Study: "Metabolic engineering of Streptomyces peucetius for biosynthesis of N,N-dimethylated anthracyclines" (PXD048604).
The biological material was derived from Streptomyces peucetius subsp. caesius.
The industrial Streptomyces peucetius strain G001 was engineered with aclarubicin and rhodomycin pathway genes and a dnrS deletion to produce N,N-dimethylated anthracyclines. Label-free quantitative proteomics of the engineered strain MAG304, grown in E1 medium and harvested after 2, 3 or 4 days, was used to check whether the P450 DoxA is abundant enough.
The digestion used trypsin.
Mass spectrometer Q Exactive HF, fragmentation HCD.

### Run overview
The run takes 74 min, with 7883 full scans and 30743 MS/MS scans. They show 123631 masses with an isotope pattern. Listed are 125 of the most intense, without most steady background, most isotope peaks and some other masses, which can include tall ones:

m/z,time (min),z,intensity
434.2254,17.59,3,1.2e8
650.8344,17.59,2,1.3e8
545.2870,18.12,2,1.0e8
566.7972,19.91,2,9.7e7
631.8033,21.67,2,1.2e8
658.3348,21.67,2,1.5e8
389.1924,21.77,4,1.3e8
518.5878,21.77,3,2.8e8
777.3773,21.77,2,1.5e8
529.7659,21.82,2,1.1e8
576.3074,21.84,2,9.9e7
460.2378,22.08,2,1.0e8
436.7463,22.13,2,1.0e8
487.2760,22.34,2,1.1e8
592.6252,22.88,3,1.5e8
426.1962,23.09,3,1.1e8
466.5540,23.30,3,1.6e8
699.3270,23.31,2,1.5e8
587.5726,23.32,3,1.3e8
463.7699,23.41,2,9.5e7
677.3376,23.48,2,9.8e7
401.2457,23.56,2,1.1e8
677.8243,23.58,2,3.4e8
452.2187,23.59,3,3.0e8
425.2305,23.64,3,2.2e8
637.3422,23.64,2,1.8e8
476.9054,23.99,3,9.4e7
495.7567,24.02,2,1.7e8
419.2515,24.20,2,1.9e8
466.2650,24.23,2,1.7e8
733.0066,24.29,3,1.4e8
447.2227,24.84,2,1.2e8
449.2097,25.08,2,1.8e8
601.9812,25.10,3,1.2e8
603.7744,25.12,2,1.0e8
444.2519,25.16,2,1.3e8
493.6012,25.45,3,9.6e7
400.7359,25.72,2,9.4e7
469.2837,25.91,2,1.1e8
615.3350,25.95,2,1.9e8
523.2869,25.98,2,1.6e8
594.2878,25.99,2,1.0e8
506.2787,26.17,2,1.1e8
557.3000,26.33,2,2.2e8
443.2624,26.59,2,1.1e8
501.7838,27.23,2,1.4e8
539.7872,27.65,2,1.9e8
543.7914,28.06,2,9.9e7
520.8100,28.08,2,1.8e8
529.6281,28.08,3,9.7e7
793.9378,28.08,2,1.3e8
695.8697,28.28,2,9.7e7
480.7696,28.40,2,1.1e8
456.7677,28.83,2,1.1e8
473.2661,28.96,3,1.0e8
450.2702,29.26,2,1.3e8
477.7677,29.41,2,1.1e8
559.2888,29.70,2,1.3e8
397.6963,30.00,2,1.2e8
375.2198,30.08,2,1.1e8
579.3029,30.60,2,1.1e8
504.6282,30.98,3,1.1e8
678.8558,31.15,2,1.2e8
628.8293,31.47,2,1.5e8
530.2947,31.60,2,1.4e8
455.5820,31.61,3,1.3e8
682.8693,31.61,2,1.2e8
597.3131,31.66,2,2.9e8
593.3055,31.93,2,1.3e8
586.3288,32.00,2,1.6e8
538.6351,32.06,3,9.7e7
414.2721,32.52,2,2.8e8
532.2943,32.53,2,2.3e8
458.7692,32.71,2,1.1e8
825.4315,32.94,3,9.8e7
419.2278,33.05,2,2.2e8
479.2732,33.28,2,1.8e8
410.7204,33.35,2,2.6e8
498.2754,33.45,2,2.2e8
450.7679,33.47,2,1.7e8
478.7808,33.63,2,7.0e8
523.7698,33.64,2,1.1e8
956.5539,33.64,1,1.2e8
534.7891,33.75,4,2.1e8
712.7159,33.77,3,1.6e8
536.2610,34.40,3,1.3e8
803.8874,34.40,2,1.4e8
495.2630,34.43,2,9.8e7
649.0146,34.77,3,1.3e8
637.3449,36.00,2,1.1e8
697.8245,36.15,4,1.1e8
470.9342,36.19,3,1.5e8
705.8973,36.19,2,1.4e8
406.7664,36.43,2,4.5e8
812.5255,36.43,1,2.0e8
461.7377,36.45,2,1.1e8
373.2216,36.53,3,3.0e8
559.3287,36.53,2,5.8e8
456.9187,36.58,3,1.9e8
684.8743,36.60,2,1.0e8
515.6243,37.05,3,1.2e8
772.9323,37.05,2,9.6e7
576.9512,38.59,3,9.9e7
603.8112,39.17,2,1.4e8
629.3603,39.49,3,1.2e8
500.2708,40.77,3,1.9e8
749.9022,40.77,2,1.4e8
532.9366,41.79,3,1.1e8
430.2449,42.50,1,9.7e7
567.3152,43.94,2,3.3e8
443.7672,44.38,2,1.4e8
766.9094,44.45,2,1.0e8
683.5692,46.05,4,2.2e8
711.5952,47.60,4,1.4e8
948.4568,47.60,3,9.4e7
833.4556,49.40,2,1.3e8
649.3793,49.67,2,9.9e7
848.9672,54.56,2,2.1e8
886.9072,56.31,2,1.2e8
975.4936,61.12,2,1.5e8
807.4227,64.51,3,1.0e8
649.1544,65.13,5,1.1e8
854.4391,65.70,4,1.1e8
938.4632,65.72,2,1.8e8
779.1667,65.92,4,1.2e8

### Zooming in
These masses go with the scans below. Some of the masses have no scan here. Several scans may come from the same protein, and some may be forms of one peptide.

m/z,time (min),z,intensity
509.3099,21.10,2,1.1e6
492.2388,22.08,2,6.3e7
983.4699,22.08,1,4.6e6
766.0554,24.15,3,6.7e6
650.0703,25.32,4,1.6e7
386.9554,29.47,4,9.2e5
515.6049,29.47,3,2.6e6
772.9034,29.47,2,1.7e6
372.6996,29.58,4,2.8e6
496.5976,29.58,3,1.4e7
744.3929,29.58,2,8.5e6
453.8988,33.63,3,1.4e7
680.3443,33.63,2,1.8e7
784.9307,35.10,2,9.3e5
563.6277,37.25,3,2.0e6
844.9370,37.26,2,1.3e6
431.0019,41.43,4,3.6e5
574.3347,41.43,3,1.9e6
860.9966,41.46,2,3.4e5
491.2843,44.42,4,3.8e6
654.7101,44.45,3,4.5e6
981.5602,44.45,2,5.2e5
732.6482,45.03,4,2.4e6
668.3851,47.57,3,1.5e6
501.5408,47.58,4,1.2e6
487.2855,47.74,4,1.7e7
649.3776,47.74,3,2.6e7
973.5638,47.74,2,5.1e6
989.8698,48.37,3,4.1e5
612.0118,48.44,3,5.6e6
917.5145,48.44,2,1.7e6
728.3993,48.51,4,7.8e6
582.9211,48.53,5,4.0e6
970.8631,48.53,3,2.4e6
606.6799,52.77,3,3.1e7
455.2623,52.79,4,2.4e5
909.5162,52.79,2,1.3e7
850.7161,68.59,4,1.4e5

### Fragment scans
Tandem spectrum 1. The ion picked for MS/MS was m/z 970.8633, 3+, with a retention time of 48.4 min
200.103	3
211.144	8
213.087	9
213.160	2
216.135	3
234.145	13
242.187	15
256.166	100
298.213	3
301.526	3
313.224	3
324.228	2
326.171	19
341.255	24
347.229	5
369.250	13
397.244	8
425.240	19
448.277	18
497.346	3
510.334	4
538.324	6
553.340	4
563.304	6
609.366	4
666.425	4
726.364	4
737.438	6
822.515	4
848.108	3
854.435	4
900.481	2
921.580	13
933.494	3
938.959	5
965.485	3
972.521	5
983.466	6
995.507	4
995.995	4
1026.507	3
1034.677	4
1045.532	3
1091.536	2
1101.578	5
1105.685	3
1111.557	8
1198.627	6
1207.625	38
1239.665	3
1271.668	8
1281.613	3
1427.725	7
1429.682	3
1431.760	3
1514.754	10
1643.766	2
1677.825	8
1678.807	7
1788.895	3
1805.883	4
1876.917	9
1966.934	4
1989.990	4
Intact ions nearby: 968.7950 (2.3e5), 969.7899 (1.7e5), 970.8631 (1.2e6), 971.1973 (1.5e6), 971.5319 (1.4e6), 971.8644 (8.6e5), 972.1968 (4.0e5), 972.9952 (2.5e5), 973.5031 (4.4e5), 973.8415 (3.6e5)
Identified fragments:
ion	m/z
y2	234.15
y3	347.23
y4	448.28
y5	563.30
y6	726.36
y7	854.44
y8	983.47
y9	1111.56
y10	1239.67
y12	1427.73
y13	1514.75
y14	1677.83
y15	1805.88
y16	1876.92
y16^2	938.96
y17	1989.99
y17^2	995.51
y19^2	1101.58
y21^2	1207.63
y22^2	1271.67
b3	256.17
b4	369.25
b5	497.35
b8	822.52
b9	921.58
b10	1034.68
b11	1105.69
y2-H2O	216.14
y21-H2O^2	1198.63
a4	341.26
int AQ	200.10
int PD	213.09
int LV	213.16
int LK	242.19
int ALK	313.22
int PDL	326.17
int PDLV	425.24
int PDLVI	538.32
Best match: IAALKPDLVIAQYSGMKKEQYDTLSK - confident

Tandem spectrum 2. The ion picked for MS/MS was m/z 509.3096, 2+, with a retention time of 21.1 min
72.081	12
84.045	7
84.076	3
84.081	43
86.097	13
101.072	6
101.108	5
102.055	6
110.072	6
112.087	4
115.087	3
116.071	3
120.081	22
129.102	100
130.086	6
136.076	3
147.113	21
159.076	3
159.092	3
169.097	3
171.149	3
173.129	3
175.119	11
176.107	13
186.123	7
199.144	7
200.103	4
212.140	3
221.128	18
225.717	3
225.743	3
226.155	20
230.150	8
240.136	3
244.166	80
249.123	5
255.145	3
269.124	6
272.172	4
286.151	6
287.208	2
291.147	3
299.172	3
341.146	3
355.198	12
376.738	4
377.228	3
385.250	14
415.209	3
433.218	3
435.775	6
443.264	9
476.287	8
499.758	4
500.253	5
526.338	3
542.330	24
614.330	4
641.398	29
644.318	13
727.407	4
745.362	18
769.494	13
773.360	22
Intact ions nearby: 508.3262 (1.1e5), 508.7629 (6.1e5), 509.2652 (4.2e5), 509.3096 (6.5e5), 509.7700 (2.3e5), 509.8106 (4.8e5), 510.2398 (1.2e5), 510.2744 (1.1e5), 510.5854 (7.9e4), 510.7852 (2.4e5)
Identified fragments:
ion	m/z
y1	147.11
y2	244.17
y4	443.26
y5	542.33
y6	641.40
y7	769.49
y7^2	385.25
y8^2	435.78
b2	249.12
b4	476.29
y1-H2O	129.10
y1-NH3	130.09
y2-H2O	226.16
y3-NH3	355.20
y7-NH3^2	376.74
a2	221.13
int VV-CO	171.15
int VV	199.14
int AQ	200.10
int TK-H2O	212.14
int TK	230.15
int VAQ	299.17
Imm-V	72.08
Imm-Q-NH3	84.05
Imm-K-NH3	84.08
Imm-Q	101.07
Imm-K	101.11
Imm-F	120.08
Best match: FTKVVAQPK - confident

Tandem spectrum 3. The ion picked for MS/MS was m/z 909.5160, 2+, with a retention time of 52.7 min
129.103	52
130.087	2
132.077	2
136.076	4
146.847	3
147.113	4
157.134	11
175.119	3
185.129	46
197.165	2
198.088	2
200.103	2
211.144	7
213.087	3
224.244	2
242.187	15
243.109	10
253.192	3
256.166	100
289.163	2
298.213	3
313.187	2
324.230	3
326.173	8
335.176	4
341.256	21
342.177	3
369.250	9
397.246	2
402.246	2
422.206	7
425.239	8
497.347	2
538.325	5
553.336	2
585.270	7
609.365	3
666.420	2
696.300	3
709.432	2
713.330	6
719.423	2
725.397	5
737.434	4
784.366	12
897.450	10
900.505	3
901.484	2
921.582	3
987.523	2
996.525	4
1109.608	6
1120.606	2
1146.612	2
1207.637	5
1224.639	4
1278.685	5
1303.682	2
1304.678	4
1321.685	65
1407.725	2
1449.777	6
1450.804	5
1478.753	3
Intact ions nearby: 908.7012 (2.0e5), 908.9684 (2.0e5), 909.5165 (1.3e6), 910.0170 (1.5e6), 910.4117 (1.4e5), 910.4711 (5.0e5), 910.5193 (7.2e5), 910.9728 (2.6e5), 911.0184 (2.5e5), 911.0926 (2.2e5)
Against scan 1, the neutral mass is about 1092.55 Da lighter. Recurring here: scan 1's b3, b4, b5 and b9. Shifted by that mass: that scan's y10 to 147.11 (y1 here), y12 to 335.18 (y3 here), y13 to 422.21 (y4 here), y14 to 585.27 (y5 here), y15 to 713.33 (y6 here).
Identified fragments:
ion	m/z
y1	147.11
y3	335.18
y4	422.21
y5	585.27
y6	713.33
y7	784.37
y8	897.45
y9	996.53
y10	1109.61
y11	1224.64
y12	1321.69
y13	1449.78
y13^2	725.40
b2	185.13
b3	256.17
b4	369.25
b5	497.35
b7	709.43
b9	921.58
y1-H2O	129.10
y1-NH3	130.09
y6-NH3	696.30
y12-H2O	1303.68
y12-NH3	1304.68
a2	157.13
a4	341.26
parent-H2O^2	900.51
int AQ	200.10
int PD	213.09
int LK	242.19
int IAQ	313.19
int PDL	326.17
int PDLV	425.24
int PDLVI	538.33
int PDLVIA	609.37
Imm-Y	136.08
Best match: IAALKPDLVIAQYSGMK - confident

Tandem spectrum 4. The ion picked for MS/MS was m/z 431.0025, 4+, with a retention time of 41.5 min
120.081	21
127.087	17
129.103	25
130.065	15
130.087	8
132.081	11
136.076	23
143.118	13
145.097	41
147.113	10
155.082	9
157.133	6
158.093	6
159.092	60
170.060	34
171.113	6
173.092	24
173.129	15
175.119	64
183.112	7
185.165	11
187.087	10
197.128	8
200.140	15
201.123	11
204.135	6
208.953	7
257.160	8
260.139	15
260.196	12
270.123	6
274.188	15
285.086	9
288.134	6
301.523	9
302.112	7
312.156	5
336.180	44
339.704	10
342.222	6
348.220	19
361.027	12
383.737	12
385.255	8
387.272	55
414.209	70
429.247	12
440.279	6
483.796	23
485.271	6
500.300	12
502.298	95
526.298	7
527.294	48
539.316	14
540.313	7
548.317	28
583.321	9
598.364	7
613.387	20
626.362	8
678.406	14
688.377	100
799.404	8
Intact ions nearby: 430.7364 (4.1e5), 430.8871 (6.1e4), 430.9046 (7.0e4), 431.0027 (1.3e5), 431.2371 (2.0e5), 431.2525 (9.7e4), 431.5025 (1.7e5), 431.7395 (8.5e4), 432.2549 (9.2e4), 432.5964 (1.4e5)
Identified fragments:
ion	m/z
y1	175.12
y3	385.26
y6^2	348.22
y7^2	383.74
y8^2	440.28
y9^2	483.80
y10^2	548.32
b4	414.21
b5	527.29
b6	626.36
y1-NH3	158.09
y6-NH3	678.41
y6-NH3^2	339.70
y10-H2O^2	539.32
a6	598.36
Best match: RAADLVESLAPGRPLR - confident

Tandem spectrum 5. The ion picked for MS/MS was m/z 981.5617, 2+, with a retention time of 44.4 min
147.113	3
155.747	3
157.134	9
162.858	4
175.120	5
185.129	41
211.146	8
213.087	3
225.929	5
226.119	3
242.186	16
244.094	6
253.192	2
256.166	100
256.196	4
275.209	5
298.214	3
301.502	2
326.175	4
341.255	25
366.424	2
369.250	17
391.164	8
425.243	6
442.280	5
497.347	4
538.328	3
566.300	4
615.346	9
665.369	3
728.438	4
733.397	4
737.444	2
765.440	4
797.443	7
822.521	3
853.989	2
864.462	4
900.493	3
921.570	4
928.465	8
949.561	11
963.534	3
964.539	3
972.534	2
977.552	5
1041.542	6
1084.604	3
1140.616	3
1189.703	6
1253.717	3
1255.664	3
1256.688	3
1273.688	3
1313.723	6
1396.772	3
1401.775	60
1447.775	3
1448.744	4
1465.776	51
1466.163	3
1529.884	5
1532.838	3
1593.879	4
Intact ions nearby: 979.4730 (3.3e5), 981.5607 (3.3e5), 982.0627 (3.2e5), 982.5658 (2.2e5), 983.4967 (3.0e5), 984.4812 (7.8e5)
Against scan 3, this peptide measures about 144.09 Da heavier. Recurring here: scan 3's b2, b3, b4, b5, b9 and y1. Moved by the same mass: scan 3's y4 to 566.30 (y5 here), y7 to 928.47 (y8 here), y8 to 1041.54 (y9 here), y9 to 1140.62 (y10 here), y10 to 1253.72 (y11 here).
Identified fragments:
ion	m/z
y1	147.11
y2	275.21
y5	566.30
y8	928.47
y9	1041.54
y10	1140.62
y11	1253.72
y13	1465.78
y13^2	733.40
y14	1593.88
y14^2	797.44
y15^2	853.99
b2	185.13
b3	256.17
b4	369.25
b5	497.35
b8	822.52
b9	921.57
y6-CH4SO	665.37
y8-CH4SO	864.46
y9-CH4SO	977.55
y11-CH4SO	1189.70
y13-CH4SO	1401.78
y13-H2O	1447.78
y13-NH3	1448.74
y14-CH4SO	1529.88
y14-CH4SO^2	765.44
a2	157.13
a4	341.26
parent-CH4SO^2	949.56
int PD	213.09
int LK	242.19
int PDL	326.18
int PDLV	425.24
int PDLVI	538.33
Best match: IAALKPDLVIAQYSGM(ox)KK - confident

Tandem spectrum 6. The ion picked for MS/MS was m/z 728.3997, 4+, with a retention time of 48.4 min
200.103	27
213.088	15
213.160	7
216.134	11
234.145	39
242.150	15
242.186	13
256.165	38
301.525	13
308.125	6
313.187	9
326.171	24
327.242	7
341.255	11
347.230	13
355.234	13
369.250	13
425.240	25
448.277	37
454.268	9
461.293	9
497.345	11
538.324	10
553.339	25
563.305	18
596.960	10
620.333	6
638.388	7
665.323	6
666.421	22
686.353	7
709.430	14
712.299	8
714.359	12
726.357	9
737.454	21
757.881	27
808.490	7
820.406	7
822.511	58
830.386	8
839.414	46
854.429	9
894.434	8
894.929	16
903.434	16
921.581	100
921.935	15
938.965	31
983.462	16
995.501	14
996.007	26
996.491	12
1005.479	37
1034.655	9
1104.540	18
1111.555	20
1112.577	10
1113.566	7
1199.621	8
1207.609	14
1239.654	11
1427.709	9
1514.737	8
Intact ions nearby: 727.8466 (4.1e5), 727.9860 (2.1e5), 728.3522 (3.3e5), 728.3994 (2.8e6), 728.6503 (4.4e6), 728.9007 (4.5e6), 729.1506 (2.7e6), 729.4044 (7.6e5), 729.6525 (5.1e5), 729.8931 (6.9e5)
The same neutral mass as scan 1, at another charge and at about the same time. Recurring here: that scan's y8, y9, y10, y12, y13, y16^2, y17^2 and y21^2.
Identified fragments:
ion	m/z
y2	234.15
y3	347.23
y4	448.28
y5	563.31
y6	726.36
y7	854.43
y8	983.46
y9	1111.56
y10	1239.65
y10^2	620.33
y12	1427.71
y12^2	714.36
y13	1514.74
y13^2	757.88
y14^2	839.41
y15^2	903.43
y16^2	938.97
y17^2	995.50
y21^2	1207.61
b3	256.17
b4	369.25
b5	497.35
b7	709.43
b8	822.51
b9	921.58
b9^2	461.29
b10	1034.66
y2-H2O	216.13
y15-H2O^2	894.43
y15-NH3^2	894.93
a4	341.26
int AQ	200.10
int PD	213.09
int LV	213.16
int LK	242.19
int YSG	308.13
int IAQ	313.19
int PDL	326.17
int PDLV	425.24
int LKPD	454.27
int PDLVI	538.32
y17^2 M+1	996.01
Best match: IAALKPDLVIAQYSGMKKEQYDTLSK - confident

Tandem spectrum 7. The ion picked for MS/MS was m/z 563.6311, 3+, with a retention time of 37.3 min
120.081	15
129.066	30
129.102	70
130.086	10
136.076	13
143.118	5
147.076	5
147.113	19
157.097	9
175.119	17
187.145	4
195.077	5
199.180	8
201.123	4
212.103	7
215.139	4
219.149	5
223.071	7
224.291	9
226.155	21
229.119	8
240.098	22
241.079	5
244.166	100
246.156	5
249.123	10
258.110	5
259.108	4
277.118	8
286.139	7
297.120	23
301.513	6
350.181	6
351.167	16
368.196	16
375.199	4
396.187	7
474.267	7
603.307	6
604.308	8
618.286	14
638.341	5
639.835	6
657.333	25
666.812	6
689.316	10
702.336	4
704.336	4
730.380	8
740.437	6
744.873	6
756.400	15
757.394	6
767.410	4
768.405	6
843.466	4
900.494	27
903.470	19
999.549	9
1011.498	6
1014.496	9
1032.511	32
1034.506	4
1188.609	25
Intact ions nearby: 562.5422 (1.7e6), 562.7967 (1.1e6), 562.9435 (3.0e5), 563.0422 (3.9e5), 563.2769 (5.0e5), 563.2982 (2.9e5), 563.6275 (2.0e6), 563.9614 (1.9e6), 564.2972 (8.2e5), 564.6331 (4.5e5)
Identified fragments:
ion	m/z
y1	147.11
y2	244.17
y6	730.38
y7	843.47
y8	900.49
y9	999.55
y11^2	638.34
b2	258.11
y1-H2O	129.10
y1-NH3	130.09
y2-H2O	226.16
b2-H2O	240.10
b2-NH3	241.08
b3-H2O	297.12
b4-H2O	396.19
b12-NH3^2	657.33
int GVE	286.14
Imm-F	120.08
Best match: EQGVEFVGINTRDPK - fairly confident

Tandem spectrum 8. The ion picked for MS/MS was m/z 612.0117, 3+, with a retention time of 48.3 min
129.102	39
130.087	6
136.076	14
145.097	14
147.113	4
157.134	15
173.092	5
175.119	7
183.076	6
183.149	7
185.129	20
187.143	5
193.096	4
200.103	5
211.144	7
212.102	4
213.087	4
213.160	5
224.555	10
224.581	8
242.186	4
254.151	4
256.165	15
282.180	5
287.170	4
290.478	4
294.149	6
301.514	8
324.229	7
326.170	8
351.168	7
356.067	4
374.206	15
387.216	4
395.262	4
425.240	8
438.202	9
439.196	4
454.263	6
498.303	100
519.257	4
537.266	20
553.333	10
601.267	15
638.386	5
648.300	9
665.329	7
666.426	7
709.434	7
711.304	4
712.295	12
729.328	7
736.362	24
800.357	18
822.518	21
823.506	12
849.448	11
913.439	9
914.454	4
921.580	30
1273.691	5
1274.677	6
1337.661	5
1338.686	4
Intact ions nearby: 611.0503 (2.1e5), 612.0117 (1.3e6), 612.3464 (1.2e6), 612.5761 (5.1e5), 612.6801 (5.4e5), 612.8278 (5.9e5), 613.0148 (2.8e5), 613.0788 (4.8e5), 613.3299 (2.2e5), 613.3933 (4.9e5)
Relative to scan 3, this peptide measures about 16.00 Da heavier. Recurring here: that scan's b2, b3, b7, b9 and y1. Moved by the same mass: that scan's y3 to 351.17, y4 to 438.20, y5 to 601.27, y6 to 729.33, y7 to 800.36.
Identified fragments:
ion	m/z
y1	147.11
y2	294.15
y3	351.17
y4	438.20
y5	601.27
y6	729.33
y7	800.36
y8	913.44
y12	1337.66
b2	185.13
b3	256.17
b7	709.43
b8	822.52
b9	921.58
y1-H2O	129.10
y1-NH3	130.09
y3-CH4SO	287.17
y4-CH4SO	374.21
y5-CH4SO	537.27
y6-CH4SO	665.33
y6-H2O	711.30
y6-NH3	712.30
y7-CH4SO	736.36
y8-CH4SO	849.45
a2	157.13
int PDL	326.17
int PDLV	425.24
Imm-Y	136.08
Best match: IAALKPDLVIAQYSGM(ox)K - confident

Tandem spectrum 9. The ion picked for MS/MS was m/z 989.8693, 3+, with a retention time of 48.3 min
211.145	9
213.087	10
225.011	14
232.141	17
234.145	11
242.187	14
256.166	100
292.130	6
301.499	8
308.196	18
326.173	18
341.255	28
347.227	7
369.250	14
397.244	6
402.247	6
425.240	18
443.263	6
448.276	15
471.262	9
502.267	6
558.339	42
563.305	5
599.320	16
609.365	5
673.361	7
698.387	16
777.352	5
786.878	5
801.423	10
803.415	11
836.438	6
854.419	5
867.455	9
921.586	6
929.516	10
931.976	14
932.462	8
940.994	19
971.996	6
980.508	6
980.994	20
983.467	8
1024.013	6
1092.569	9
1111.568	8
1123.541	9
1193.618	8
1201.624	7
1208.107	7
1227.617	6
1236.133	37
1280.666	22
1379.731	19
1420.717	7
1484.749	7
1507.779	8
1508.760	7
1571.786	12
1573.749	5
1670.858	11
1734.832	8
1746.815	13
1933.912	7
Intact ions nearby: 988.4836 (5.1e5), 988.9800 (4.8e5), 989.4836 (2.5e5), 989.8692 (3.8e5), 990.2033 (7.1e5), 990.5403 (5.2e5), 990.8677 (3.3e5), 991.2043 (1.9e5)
Compared with scan 6, the neutral mass is about 57.02 Da heavier. The peaks in common include that scan's b9, y2, y3, y4, y5, y7, y8 and y9. Moved by the same mass, divided by the ion's charge: scan 6's y12 to 1484.75, y13 to 1571.79, y17^2 to 1024.01, y21^2 to 1236.13.
Identified fragments:
ion	m/z
y2	234.15
y3	347.23
y4	448.28
y5	563.31
y7	854.42
y8	983.47
y9	1111.57
y12	1484.75
y13	1571.79
y14	1734.83
y16	1933.91
y17^2	1024.01
y21^2	1236.13
b3	256.17
b4	369.25
b9	921.59
y21-NH3^2	1227.62
a4	341.26
int PDL	326.17
int PDLV	425.24
int K(cam)KE	443.26
int PDLVIA	609.37
Best match: IAALKPDLVIAQYSGMK(cam)KEQYDTLSK - tentative; alternatively IAALKPDLVIAQYSGM(cam)KKEQYDTLSK - doubtful
These differ only in where the modification sits.

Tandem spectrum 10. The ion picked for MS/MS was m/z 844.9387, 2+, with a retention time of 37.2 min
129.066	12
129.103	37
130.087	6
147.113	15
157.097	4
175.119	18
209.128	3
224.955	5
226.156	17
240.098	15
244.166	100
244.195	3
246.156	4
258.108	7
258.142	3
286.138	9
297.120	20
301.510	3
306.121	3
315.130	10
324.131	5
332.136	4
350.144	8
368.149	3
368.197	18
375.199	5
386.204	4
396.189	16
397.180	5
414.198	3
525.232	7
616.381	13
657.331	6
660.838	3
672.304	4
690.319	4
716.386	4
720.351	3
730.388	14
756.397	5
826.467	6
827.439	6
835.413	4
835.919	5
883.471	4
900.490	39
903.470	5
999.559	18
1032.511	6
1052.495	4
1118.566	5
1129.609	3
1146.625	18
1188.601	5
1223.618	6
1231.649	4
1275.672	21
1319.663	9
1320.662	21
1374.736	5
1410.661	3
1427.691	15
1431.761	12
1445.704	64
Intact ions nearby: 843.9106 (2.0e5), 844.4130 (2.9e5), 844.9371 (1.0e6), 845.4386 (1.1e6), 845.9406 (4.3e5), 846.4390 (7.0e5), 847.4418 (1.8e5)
The same neutral mass as scan 7, in a different charge state and at about the same time. Shared peaks include scan 7's b2, y1, y2, y6, y8 and y9.
Identified fragments:
ion	m/z
y1	147.11
y2	244.17
y6	730.39
y8	900.49
y9	999.56
y10	1146.63
y11	1275.67
y12	1374.74
y13	1431.76
y13^2	716.39
b2	258.11
b3	315.13
b4	414.20
b13	1445.70
y1-H2O	129.10
y1-NH3	130.09
y2-H2O	226.16
y8-NH3	883.47
y10-NH3	1129.61
b2-H2O	240.10
b3-H2O	297.12
b4-H2O	396.19
b5-H2O	525.23
b6-H2O	672.30
b12-NH3^2	657.33
b13-H2O	1427.69
a4	386.20
int GV	157.10
int GVE	286.14
Best match: EQGVEFVGINTRDPK - confident

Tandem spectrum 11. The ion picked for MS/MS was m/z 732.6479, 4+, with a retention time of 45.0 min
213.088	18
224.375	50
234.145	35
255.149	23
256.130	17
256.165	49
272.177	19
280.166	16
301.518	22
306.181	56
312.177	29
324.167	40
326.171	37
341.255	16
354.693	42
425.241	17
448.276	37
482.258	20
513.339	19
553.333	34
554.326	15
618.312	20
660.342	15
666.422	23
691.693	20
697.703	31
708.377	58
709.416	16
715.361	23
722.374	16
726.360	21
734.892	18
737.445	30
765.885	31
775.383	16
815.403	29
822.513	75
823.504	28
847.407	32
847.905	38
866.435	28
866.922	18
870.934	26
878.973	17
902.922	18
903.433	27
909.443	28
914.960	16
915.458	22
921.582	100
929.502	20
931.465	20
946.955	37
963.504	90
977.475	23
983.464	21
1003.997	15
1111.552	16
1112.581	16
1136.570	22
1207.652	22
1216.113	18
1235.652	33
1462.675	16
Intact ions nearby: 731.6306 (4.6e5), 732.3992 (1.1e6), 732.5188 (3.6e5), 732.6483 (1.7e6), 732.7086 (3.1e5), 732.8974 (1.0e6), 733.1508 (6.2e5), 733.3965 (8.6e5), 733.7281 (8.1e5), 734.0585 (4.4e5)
Identified fragments:
ion	m/z
y2	234.15
y4	448.28
y6	726.36
y8	983.46
y9	1111.55
y12^2	722.37
y13^2	765.89
y14^2	847.41
y16^2	946.96
b3	256.17
b7	709.42
b8	822.51
b9	921.58
y14-CH4SO^2	815.40
y15-NH3^2	902.92
y16-CH4SO^2	914.96
int PDL	326.17
int PDLV	425.24
y14^2 M+1	847.91
y16-CH4SO^2 M+1	915.46
Best match: IAALKPDLVIAQYSGM(ox)KKEQYDTLSK with an M+1 precursor - confident

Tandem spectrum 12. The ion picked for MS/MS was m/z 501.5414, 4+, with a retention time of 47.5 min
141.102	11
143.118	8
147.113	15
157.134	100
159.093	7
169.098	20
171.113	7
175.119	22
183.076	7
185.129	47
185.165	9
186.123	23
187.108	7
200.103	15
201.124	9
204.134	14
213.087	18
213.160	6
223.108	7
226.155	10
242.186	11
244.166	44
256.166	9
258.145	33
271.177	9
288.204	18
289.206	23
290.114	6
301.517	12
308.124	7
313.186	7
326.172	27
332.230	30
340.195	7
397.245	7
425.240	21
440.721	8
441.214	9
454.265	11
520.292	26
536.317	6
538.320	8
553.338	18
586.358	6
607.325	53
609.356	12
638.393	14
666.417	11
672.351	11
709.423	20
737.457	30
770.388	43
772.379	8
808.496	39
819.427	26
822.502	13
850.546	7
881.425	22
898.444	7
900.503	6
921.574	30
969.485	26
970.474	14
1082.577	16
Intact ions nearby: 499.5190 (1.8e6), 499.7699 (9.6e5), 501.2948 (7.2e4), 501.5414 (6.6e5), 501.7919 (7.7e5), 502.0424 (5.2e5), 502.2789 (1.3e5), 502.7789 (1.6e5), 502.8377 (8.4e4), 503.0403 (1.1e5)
Relative to scan 5, the neutral mass is about 41.03 Da heavier. Shared peaks include scan 5's b2, b3, b8 and b9. Shifted by that mass: scan 5's y5 to 607.33, y8 to 969.49, y9 to 1082.58.
Identified fragments:
ion	m/z
y1	204.13
y2	332.23
y4	520.29
y5	607.33
y6	770.39
y7	898.44
y8	969.49
y9	1082.58
b2	185.13
b3	256.17
b7	709.42
b8	822.50
b9	921.57
b17^2	900.50
y1-H2O	186.12
y1-NH3	187.11
y7-NH3	881.43
y7-H2O^2	440.72
y7-NH3^2	441.21
a2	157.13
int LV-CO	185.17
int AQ	200.10
int PD	213.09
int LV	213.16
int KP	226.16
int LK	242.19
int YSG-H2O	290.11
int YSG	308.12
int IAQ	313.19
int PDL	326.17
int PDLV	425.24
int LKPD	454.27
int PDLVI	538.32
Best match: IAALKPDLVIAQYSGMKK(cam) - tentative; alternatively IAALKPDLVIAQYSGMK(cam)K - doubtful
These differ only in where the modification sits.

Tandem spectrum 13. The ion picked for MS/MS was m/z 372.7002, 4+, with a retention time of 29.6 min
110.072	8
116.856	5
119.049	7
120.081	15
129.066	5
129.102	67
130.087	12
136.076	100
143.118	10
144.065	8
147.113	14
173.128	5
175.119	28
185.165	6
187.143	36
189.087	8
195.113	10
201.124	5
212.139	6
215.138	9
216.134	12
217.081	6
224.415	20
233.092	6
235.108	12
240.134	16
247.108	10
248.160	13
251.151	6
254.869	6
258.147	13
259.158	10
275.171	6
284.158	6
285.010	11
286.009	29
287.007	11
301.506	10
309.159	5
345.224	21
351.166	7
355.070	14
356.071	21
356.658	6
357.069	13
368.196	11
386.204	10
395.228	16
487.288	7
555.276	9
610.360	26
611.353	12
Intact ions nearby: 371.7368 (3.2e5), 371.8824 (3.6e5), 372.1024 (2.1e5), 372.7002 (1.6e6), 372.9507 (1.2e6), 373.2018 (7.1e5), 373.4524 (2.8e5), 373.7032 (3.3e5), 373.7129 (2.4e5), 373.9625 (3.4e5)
Identified fragments:
ion	m/z
y1	147.11
y2	248.16
y3	395.23
y5	610.36
y9^3	368.20
b2	258.15
b3	386.20
y1-H2O	129.10
y1-NH3	130.09
b2-H2O	240.13
Imm-F	120.08
Imm-Y	136.08
Best match: KEQYDTLSKFTK - confident

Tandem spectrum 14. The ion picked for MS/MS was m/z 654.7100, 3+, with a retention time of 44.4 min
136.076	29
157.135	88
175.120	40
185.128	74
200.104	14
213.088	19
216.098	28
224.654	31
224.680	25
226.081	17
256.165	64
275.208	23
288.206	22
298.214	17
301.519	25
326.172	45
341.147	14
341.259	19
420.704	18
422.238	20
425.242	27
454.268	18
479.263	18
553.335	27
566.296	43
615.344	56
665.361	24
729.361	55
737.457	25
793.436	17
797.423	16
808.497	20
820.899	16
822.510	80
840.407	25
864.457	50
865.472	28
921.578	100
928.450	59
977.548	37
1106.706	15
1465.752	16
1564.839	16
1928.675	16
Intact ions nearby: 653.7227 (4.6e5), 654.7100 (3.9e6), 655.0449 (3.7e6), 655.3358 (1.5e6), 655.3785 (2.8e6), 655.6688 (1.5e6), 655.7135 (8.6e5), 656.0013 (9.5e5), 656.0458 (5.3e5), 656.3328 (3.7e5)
Same neutral mass as scan 5, in a different charge state and at about the same time. Shared peaks include scan 5's b2, b3, b8, b9, y2, y5, y8 and y13.
Identified fragments:
ion	m/z
y2	275.21
y3	422.24
y4	479.26
y5	566.30
y6	729.36
y8	928.45
y13	1465.75
y14^2	797.42
b2	185.13
b3	256.17
b8	822.51
b9	921.58
y6-CH4SO	665.36
y7-NH3	840.41
y7-NH3^2	420.70
y8-CH4SO	864.46
a2	157.14
int AQ	200.10
int PD	213.09
int PDL	326.17
int PDLV	425.24
int LKPD	454.27
Imm-Y	136.08
Best match: IAALKPDLVIAQYSGM(ox)KK - confident

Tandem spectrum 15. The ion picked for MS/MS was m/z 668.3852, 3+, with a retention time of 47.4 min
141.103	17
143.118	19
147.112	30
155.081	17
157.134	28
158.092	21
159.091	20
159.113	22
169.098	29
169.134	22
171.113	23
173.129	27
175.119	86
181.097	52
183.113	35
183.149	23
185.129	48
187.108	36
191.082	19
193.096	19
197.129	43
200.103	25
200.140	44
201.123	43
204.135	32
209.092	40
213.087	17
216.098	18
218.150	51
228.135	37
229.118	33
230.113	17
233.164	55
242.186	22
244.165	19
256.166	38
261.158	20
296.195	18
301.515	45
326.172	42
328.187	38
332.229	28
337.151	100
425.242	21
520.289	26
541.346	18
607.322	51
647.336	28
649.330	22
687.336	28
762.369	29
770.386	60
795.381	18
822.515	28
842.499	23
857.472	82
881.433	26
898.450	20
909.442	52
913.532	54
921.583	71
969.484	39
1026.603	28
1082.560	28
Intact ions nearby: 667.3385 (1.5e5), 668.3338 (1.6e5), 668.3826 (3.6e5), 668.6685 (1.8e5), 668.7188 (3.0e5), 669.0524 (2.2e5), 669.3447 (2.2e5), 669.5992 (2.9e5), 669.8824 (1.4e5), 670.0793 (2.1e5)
Identified fragments:
ion	m/z
y1	204.14
y2	332.23
y4	520.29
y5	607.32
y6	770.39
y7	898.45
y8	969.48
y9	1082.56
b2	185.13
b3	256.17
b8	822.52
b9	921.58
y1-NH3	187.11
y7-NH3	881.43
a2	157.13
int PDL	326.17
int DLV	328.19
int PDLV	425.24
Best match: IAALKPDLVIAQYSGMKK(cam) - tentative; alternatively IAALKPDLVIAQYSGMK(cam)K - doubtful
These differ only in where the modification sits.

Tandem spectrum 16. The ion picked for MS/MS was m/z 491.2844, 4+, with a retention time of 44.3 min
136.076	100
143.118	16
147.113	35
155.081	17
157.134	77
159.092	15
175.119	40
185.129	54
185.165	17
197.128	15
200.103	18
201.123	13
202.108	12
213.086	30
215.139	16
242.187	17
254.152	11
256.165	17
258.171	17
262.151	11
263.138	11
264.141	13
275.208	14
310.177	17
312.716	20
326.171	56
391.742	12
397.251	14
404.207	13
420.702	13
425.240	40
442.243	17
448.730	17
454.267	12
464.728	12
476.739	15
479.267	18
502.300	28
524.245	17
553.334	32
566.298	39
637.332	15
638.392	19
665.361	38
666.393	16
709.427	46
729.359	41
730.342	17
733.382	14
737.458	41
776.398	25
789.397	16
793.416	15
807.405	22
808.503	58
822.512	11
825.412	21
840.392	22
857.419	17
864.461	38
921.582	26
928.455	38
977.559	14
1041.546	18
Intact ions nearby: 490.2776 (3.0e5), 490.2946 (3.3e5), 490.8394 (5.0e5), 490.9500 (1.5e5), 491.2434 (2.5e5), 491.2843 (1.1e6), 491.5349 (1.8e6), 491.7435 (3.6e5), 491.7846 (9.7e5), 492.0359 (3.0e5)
The same neutral mass as scan 14, at another charge and at about the same time. The peaks in common include that scan's b3, b8, b9, y2, y4, y5, y6 and y8.
Identified fragments:
ion	m/z
y1	147.11
y2	275.21
y4	479.27
y5	566.30
y6	729.36
y7	857.42
y8	928.46
y8^2	464.73
y9	1041.55
y13^2	733.38
b2	185.13
b3	256.17
b7	709.43
b8	822.51
b9	921.58
y5-CH4SO	502.30
y6-CH4SO	665.36
y7-CH4SO	793.42
y7-NH3	840.39
y7-NH3^2	420.70
y8-CH4SO	864.46
a2	157.13
int PDL	326.17
int PDLV	425.24
int LKPD	454.27
Imm-Y	136.08
Best match: IAALKPDLVIAQYSGM(ox)KK - confident

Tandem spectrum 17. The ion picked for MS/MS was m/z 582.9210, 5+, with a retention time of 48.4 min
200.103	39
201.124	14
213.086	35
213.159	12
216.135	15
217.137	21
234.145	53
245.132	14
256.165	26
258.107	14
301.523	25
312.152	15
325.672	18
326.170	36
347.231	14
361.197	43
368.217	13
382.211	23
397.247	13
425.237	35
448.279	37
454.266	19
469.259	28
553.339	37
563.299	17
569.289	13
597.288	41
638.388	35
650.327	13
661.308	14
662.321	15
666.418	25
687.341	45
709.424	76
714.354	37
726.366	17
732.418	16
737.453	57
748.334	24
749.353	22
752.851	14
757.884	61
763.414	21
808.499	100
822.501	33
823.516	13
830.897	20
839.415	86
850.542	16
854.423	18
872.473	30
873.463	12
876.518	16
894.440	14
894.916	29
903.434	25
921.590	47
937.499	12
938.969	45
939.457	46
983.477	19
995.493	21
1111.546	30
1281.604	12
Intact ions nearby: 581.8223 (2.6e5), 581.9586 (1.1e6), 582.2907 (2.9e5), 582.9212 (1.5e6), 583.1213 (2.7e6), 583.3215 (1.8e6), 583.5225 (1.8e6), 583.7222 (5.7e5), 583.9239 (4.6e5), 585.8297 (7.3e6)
Same neutral mass as scan 1, at another charge and at about the same time. Shared peaks include scan 1's y4, y5, y6, y7, y8, y9, y16^2 and y17^2.
Identified fragments:
ion	m/z
y2	234.15
y3	347.23
y4	448.28
y5	563.30
y6	726.37
y7	854.42
y8	983.48
y9	1111.55
y12^2	714.35
y13^2	757.88
y14^2	839.42
y15^2	903.43
y16^2	938.97
y17^2	995.49
b3	256.17
b7	709.42
b8	822.50
b9	921.59
y2-H2O	216.14
y13-NH3^2	749.35
y14-NH3^2	830.90
y15-H2O^2	894.44
y15-NH3^2	894.92
int AQ	200.10
int LS	201.12
int PD	213.09
int LV	213.16
int EQ	258.11
int PDL	326.17
int PDLV	425.24
int LKPD	454.27
Best match: IAALKPDLVIAQYSGMKKEQYDTLSK - confident

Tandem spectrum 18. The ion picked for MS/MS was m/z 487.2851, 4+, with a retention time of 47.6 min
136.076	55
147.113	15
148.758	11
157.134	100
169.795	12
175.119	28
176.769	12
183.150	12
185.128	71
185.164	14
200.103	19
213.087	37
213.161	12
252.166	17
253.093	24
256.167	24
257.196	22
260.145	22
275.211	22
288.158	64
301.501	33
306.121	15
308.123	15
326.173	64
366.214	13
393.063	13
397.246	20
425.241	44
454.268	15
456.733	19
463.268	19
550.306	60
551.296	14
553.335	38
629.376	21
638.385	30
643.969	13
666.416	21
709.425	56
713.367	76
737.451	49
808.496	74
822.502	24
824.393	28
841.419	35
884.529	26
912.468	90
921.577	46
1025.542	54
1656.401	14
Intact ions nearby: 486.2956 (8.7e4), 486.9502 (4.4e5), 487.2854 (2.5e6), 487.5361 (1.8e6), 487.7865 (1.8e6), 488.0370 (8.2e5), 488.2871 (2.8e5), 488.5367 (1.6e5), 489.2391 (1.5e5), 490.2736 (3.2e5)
Against scan 14, the neutral mass is about 16.00 Da lighter. The peaks in common include scan 14's b2, b3, b8, b9 and y2. Shifted by that mass: that scan's y4 to 463.27, y5 to 550.31, y6 to 713.37, y8 to 912.47.
Identified fragments:
ion	m/z
y1	147.11
y2	275.21
y4	463.27
y5	550.31
y6	713.37
y7	841.42
y8	912.47
y8^2	456.73
y9	1025.54
b2	185.13
b3	256.17
b7	709.43
b8	822.50
b9	921.58
y2-H2O	257.20
y7-NH3	824.39
a2	157.13
int LV-CO	185.16
int AQ	200.10
int PD	213.09
int LV	213.16
int MK	260.15
int YSG	308.12
int PDL	326.17
int PDLV	425.24
int LKPD	454.27
Imm-Y	136.08
Best match: IAALKPDLVIAQYSGMKK - confident

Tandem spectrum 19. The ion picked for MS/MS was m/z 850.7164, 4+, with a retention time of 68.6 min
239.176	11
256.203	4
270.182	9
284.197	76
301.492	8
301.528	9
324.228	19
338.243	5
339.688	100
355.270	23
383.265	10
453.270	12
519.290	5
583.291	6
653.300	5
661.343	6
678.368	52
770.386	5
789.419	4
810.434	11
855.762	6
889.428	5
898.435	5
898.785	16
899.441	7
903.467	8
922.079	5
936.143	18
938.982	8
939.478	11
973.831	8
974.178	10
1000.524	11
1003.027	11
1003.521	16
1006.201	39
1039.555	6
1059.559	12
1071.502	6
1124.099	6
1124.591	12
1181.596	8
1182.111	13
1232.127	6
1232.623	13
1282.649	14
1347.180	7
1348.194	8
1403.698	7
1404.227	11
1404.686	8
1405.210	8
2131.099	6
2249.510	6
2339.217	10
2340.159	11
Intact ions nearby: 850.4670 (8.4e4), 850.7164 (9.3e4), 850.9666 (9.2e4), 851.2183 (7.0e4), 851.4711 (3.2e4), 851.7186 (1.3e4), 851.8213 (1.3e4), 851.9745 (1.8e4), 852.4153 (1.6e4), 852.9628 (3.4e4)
Identified fragments:
ion	m/z
y5	678.37
y5^2	339.69
y10^2	583.29
y14^2	810.43
y16^2	903.47
y17^2	938.98
y18^2	1003.03
y19^2	1059.56
y20^2	1124.10
y21^2	1181.60
y22^2	1232.13
y23^2	1282.65
y24^2	1347.18
y25^2	1403.70
y25^3	936.14
y26^3	973.83
y27^3	1006.20
b3	284.20
b4	383.27
y5-NH3	661.34
a3	256.20
a4	355.27
int GIV	270.18
int PLL	324.23
int PLLE	453.27
y17^2 M+1	939.48
y18^2 M+1	1003.52
y20^2 M+1	1124.59
y22^2 M+1	1232.62
Best match: IGIVPLLETTDELKAADVILEGMLADPSYRR with an M+1 precursor - confident

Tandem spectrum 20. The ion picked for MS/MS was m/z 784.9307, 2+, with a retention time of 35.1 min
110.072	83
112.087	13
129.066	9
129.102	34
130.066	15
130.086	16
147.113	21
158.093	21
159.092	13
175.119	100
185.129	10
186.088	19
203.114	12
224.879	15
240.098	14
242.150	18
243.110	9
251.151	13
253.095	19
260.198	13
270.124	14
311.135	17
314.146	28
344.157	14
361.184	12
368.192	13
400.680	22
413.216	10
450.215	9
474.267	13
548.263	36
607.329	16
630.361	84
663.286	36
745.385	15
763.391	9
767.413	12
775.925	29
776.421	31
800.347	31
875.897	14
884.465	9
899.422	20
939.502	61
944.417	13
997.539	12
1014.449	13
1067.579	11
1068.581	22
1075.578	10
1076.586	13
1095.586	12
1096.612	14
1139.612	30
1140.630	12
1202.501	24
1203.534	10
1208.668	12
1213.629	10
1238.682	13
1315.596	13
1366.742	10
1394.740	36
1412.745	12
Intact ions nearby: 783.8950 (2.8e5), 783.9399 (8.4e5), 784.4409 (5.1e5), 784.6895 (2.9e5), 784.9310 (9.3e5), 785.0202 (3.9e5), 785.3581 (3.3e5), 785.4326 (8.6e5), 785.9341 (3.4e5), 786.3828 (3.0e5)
Identified fragments:
ion	m/z
y1	175.12
y3	361.18
y4	474.27
y6	630.36
y7	745.39
b2	129.07
b3	186.09
b4	314.15
b5	413.22
b10	939.50
b12	1095.59
b13	1208.67
b15	1394.74
y3-NH3	344.16
y8-NH3	884.47
y9-NH3	997.54
y10-NH3	1068.58
y11-NH3	1139.61
y12-NH3	1238.68
y13-NH3	1366.74
a3	158.09
parent-H2O^2	775.93
parent-NH3^2	776.42
int AL	185.13
int VAA	242.15
int GGQ	243.11
Imm-R-NH3	112.09
Best match: AGGQVAALRDGVIGER - confident

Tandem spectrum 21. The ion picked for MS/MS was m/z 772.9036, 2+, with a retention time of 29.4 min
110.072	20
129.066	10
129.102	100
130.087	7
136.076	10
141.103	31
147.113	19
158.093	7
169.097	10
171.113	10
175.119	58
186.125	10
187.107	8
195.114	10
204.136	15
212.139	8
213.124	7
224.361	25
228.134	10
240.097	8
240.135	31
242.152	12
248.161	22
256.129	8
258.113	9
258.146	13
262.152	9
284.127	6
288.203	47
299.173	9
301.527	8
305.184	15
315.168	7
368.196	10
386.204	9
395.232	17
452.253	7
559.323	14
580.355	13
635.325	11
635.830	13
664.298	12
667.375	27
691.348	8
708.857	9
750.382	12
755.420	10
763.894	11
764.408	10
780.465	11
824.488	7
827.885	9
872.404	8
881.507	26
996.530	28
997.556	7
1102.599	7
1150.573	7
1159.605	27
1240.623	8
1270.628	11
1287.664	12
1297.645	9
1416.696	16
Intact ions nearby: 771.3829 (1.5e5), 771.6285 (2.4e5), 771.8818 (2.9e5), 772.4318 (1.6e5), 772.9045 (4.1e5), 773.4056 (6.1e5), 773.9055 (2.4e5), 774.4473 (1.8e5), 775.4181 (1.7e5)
Against scan 13, this peptide measures about 57.02 Da heavier. Recurring here: that scan's b2, b3, y1, y2 and y3. Shifted by that mass: that scan's y5 to 667.38.
Identified fragments:
ion	m/z
y1	147.11
y2	248.16
y3	395.23
y4	580.36
y5	667.38
y6	780.47
y7	881.51
y8	996.53
y9	1159.61
y10	1287.66
y11	1416.70
y11^2	708.86
b2	258.15
b3	386.20
b5	664.30
b9	1150.57
b10	1297.65
y1-H2O	129.10
y1-NH3	130.09
y10-NH3	1270.63
y10-H2O^2	635.33
y10-NH3^2	635.83
b2-H2O	240.14
b3-H2O	368.20
b11-NH3^2	691.35
parent-H2O^2	763.89
Imm-Y	136.08
Best match: KEQYDTLSK(cam)FTK - fairly confident; alternatively KEQYDTLSKFTK(cam) - doubtful
These differ only in where the modification sits.

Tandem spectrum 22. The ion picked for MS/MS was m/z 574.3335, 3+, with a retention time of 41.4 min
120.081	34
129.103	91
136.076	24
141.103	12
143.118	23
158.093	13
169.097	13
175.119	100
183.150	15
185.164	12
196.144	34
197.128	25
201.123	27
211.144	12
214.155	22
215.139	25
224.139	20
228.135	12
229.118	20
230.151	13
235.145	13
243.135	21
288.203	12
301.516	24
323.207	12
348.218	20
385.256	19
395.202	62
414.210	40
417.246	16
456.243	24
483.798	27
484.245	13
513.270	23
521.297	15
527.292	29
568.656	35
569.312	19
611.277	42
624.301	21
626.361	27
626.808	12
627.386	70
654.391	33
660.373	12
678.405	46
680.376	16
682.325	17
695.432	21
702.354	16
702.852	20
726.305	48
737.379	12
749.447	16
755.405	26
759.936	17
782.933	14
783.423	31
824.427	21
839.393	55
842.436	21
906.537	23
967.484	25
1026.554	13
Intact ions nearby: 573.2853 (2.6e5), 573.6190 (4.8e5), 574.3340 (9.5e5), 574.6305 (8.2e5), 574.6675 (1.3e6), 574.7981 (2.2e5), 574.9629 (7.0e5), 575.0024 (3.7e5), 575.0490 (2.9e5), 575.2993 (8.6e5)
The same neutral mass as scan 4, in a different charge state and at about the same time. The peaks in common include that scan's b4, b5, b6, y1, y3, y6^2 and y9^2.
Identified fragments:
ion	m/z
y1	175.12
y2	288.20
y3	385.26
y6	695.43
y6^2	348.22
y9^2	483.80
y12^2	654.39
b4	414.21
b5	527.29
b6	626.36
b7	755.41
b8	842.44
b10	1026.55
y1-NH3	158.09
y6-NH3	678.41
y7-NH3	749.45
b8-H2O	824.43
parent-NH3^3	568.66
Best match: RAADLVESLAPGRPLR - confident
Apparently also in the isolation window: QLVEDGIKLDTDGYR, charge 3, m/z 574.63; its peaks: y3 395.20, y5 611.28, y6 726.31, y7 839.39, y8 967.48

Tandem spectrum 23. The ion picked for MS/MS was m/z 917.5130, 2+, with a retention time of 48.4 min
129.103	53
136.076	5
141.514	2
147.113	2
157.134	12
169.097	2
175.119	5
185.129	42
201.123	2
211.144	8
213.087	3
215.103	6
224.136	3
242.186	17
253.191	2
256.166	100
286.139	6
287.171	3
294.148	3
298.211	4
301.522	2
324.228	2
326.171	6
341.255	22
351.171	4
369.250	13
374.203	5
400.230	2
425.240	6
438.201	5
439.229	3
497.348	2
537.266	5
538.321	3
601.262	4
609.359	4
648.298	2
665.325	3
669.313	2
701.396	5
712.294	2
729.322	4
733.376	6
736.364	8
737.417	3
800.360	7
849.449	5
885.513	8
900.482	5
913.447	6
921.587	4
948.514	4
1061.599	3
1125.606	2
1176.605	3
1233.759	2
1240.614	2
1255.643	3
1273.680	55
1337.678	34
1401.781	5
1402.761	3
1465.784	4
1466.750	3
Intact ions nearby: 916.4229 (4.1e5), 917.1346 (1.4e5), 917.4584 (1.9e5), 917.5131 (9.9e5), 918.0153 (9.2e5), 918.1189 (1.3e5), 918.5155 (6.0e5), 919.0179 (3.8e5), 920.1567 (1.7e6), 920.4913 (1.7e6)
Same neutral mass as scan 8, at another charge and at about the same time. Shared peaks include that scan's y2, y3, y4, y5, y6, y7, y8 and y12.
Identified fragments:
ion	m/z
y1	147.11
y2	294.15
y3	351.17
y4	438.20
y5	601.26
y6	729.32
y7	800.36
y8	913.45
y10	1125.61
y11	1240.61
y12	1337.68
y13	1465.78
b2	185.13
b3	256.17
b4	369.25
b5	497.35
b9	921.59
b12	1233.76
y1-H2O	129.10
y3-CH4SO	287.17
y4-CH4SO	374.20
y5-CH4SO	537.27
y6-CH4SO	665.33
y6-NH3	712.29
y7-CH4SO	736.36
y8-CH4SO	849.45
y9-CH4SO	948.51
y10-CH4SO	1061.60
y12-CH4SO	1273.68
y13-CH4SO	1401.78
a2	157.13
a4	341.26
parent-CH4SO^2	885.51
int PD	213.09
int LK	242.19
int PDL	326.17
int PDLV	425.24
int PDLVI	538.32
int PDLVIA	609.36
Imm-Y	136.08
Best match: IAALKPDLVIAQYSGM(ox)K - confident

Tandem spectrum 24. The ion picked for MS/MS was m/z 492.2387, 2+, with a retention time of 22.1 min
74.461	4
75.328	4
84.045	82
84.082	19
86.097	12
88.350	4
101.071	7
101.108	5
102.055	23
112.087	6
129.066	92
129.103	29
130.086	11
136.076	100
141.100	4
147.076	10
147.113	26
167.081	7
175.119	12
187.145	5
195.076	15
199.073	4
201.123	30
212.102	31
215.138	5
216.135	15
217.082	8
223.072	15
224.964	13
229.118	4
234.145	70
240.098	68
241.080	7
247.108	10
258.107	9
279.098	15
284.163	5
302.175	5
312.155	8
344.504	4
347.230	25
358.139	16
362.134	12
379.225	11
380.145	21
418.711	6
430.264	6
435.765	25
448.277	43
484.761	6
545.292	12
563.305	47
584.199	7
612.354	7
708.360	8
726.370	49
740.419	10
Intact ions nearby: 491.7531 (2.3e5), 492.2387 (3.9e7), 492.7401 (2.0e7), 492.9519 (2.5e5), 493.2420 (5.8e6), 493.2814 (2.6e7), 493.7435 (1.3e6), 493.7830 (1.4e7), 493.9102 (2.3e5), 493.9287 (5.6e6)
Against scan 1, this peptide measures about 1927.11 Da lighter. Shared peaks include that scan's y2, y3, y4, y5 and y6.
Identified fragments:
ion	m/z
y1	147.11
y2	234.15
y3	347.23
y4	448.28
y5	563.31
y6	726.37
b2	258.11
y1-H2O	129.10
y1-NH3	130.09
y2-H2O	216.14
y4-H2O	430.26
y5-H2O	545.29
y6-H2O	708.36
y7-H2O^2	418.71
b2-H2O	240.10
b2-NH3	241.08
a1	102.06
int TL-CO	187.15
int DT-H2O	199.07
int LS	201.12
int TL	215.14
int DT	217.08
int YD	279.10
int YDT-H2O	362.13
int YDT	380.15
Imm-E-H2O	84.05
Imm-K-NH3	84.08
Imm-L/I	86.10
Imm-Q	101.07
Imm-K	101.11
Imm-Y	136.08
Best match: EQYDTLSK - confident

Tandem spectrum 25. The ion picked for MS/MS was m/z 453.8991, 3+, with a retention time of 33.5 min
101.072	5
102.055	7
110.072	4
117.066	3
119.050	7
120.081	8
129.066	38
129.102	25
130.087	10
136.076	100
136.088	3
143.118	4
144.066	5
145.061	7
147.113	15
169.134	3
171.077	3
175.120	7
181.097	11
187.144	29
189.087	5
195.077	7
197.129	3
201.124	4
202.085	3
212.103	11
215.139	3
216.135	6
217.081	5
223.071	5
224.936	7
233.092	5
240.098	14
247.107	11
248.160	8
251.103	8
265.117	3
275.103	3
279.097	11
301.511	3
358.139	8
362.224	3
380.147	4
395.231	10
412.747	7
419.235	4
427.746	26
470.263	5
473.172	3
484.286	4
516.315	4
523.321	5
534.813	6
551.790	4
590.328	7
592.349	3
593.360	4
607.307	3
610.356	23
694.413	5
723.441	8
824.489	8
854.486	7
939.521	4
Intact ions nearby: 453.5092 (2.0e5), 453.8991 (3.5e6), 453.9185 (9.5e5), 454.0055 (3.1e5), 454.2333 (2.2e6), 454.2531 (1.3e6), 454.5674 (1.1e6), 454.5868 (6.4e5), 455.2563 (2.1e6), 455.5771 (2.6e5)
Relative to scan 13, this peptide measures about 128.10 Da lighter. The peaks in common include that scan's y1, y2, y3 and y5.
Identified fragments:
ion	m/z
y1	147.11
y2	248.16
y3	395.23
y4	523.32
y5	610.36
y6	723.44
y6^2	362.22
y7	824.49
y7^2	412.75
y8	939.52
y8^2	470.26
y9^2	551.79
y1-H2O	129.10
y1-NH3	130.09
y5-H2O	592.35
y10-NH3^2	607.31
b2-H2O	240.10
a1	102.06
int TL-CO	187.14
int DT-CO	189.09
int TL-H2O	197.13
int LS	201.12
int TL	215.14
int SK	216.14
int DT	217.08
int YD-CO	251.10
int YD	279.10
int YDT	380.15
Imm-Q	101.07
Imm-F	120.08
Imm-Y	136.08
Best match: EQYDTLSKFTK - confident

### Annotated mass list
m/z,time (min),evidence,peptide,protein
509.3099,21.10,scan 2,FTKVVAQPK,Iron-siderophore ABC transporter substrate-binding protein (A0ABY6IEI3)
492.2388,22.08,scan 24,EQYDTLSK,Iron-siderophore ABC transporter substrate-binding protein (A0ABY6IEI3)
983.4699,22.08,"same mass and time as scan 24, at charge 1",EQYDTLSK,Iron-siderophore ABC transporter substrate-binding protein (A0ABY6IEI3)
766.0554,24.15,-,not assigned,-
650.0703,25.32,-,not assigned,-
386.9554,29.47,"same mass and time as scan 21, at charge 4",KEQYDTLSK(cam)FTK (site uncertain),Iron-siderophore ABC transporter substrate-binding protein (A0ABY6IEI3)
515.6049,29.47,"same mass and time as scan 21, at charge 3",KEQYDTLSK(cam)FTK (site uncertain),Iron-siderophore ABC transporter substrate-binding protein (A0ABY6IEI3)
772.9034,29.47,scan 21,KEQYDTLSK(cam)FTK (site uncertain),Iron-siderophore ABC transporter substrate-binding protein (A0ABY6IEI3)
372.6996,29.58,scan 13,KEQYDTLSKFTK,Iron-siderophore ABC transporter substrate-binding protein (A0ABY6IEI3)
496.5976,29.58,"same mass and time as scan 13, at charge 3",KEQYDTLSKFTK,Iron-siderophore ABC transporter substrate-binding protein (A0ABY6IEI3)
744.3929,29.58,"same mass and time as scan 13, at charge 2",KEQYDTLSKFTK,Iron-siderophore ABC transporter substrate-binding protein (A0ABY6IEI3)
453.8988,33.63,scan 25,EQYDTLSKFTK,Iron-siderophore ABC transporter substrate-binding protein (A0ABY6IEI3)
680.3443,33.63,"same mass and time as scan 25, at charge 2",EQYDTLSKFTK,Iron-siderophore ABC transporter substrate-binding protein (A0ABY6IEI3)
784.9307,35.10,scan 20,AGGQVAALRDGVIGER,-
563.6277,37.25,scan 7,EQGVEFVGINTRDPK,-
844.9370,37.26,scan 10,EQGVEFVGINTRDPK,-
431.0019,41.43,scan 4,RAADLVESLAPGRPLR,-
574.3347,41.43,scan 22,RAADLVESLAPGRPLR,-
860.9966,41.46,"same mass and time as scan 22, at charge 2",RAADLVESLAPGRPLR,-
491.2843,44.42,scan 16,IAALKPDLVIAQYSGM(ox)KK,Iron-siderophore ABC transporter substrate-binding protein (A0ABY6IEI3)
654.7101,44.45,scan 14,IAALKPDLVIAQYSGM(ox)KK,Iron-siderophore ABC transporter substrate-binding protein (A0ABY6IEI3)
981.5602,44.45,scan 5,IAALKPDLVIAQYSGM(ox)KK,Iron-siderophore ABC transporter substrate-binding protein (A0ABY6IEI3)
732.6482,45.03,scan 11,IAALKPDLVIAQYSGM(ox)KKEQYDTLSK with an M+1 precursor,Iron-siderophore ABC transporter substrate-binding protein (A0ABY6IEI3)
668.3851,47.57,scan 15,IAALKPDLVIAQYSGMKK(cam) (only a guess),"Iron-siderophore ABC transporter substrate-binding protein (A0ABY6IEI3), if the peptide is right"
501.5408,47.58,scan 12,IAALKPDLVIAQYSGMKK(cam) (uncertain),"Iron-siderophore ABC transporter substrate-binding protein (A0ABY6IEI3), if the peptide is right"
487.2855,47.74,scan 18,IAALKPDLVIAQYSGMKK,Iron-siderophore ABC transporter substrate-binding protein (A0ABY6IEI3)
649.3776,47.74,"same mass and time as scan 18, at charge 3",IAALKPDLVIAQYSGMKK,Iron-siderophore ABC transporter substrate-binding protein (A0ABY6IEI3)
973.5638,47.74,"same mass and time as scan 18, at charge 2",IAALKPDLVIAQYSGMKK,Iron-siderophore ABC transporter substrate-binding protein (A0ABY6IEI3)
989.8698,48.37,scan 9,IAALKPDLVIAQYSGMK(cam)KEQYDTLSK (uncertain),"Iron-siderophore ABC transporter substrate-binding protein (A0ABY6IEI3), if the peptide is right"
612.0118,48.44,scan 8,IAALKPDLVIAQYSGM(ox)K,Iron-siderophore ABC transporter substrate-binding protein (A0ABY6IEI3)
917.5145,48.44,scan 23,IAALKPDLVIAQYSGM(ox)K,Iron-siderophore ABC transporter substrate-binding protein (A0ABY6IEI3)
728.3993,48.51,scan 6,IAALKPDLVIAQYSGMKKEQYDTLSK,Iron-siderophore ABC transporter substrate-binding protein (A0ABY6IEI3)
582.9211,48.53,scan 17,IAALKPDLVIAQYSGMKKEQYDTLSK,Iron-siderophore ABC transporter substrate-binding protein (A0ABY6IEI3)
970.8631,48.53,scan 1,IAALKPDLVIAQYSGMKKEQYDTLSK,Iron-siderophore ABC transporter substrate-binding protein (A0ABY6IEI3)
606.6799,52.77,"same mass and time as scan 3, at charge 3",IAALKPDLVIAQYSGMK,Iron-siderophore ABC transporter substrate-binding protein (A0ABY6IEI3)
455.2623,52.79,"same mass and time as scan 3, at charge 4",IAALKPDLVIAQYSGMK,Iron-siderophore ABC transporter substrate-binding protein (A0ABY6IEI3)
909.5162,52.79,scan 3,IAALKPDLVIAQYSGMK,Iron-siderophore ABC transporter substrate-binding protein (A0ABY6IEI3)
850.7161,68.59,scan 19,IGIVPLLETTDELKAADVILEGMLADPSYRR with an M+1 precursor,-

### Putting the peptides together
- Scans 1, 2, 3, 5, 6, 8, 11, 13, 14, 16, 17, 18, 21, 23, 24 and 25: 7 peptides of Iron-siderophore ABC transporter substrate-binding protein (OGH68_30810, A0ABY6IEI3). These scans cover residues 133-167 of its 347 residues. Scans 9, 12 and 15 may belong here too.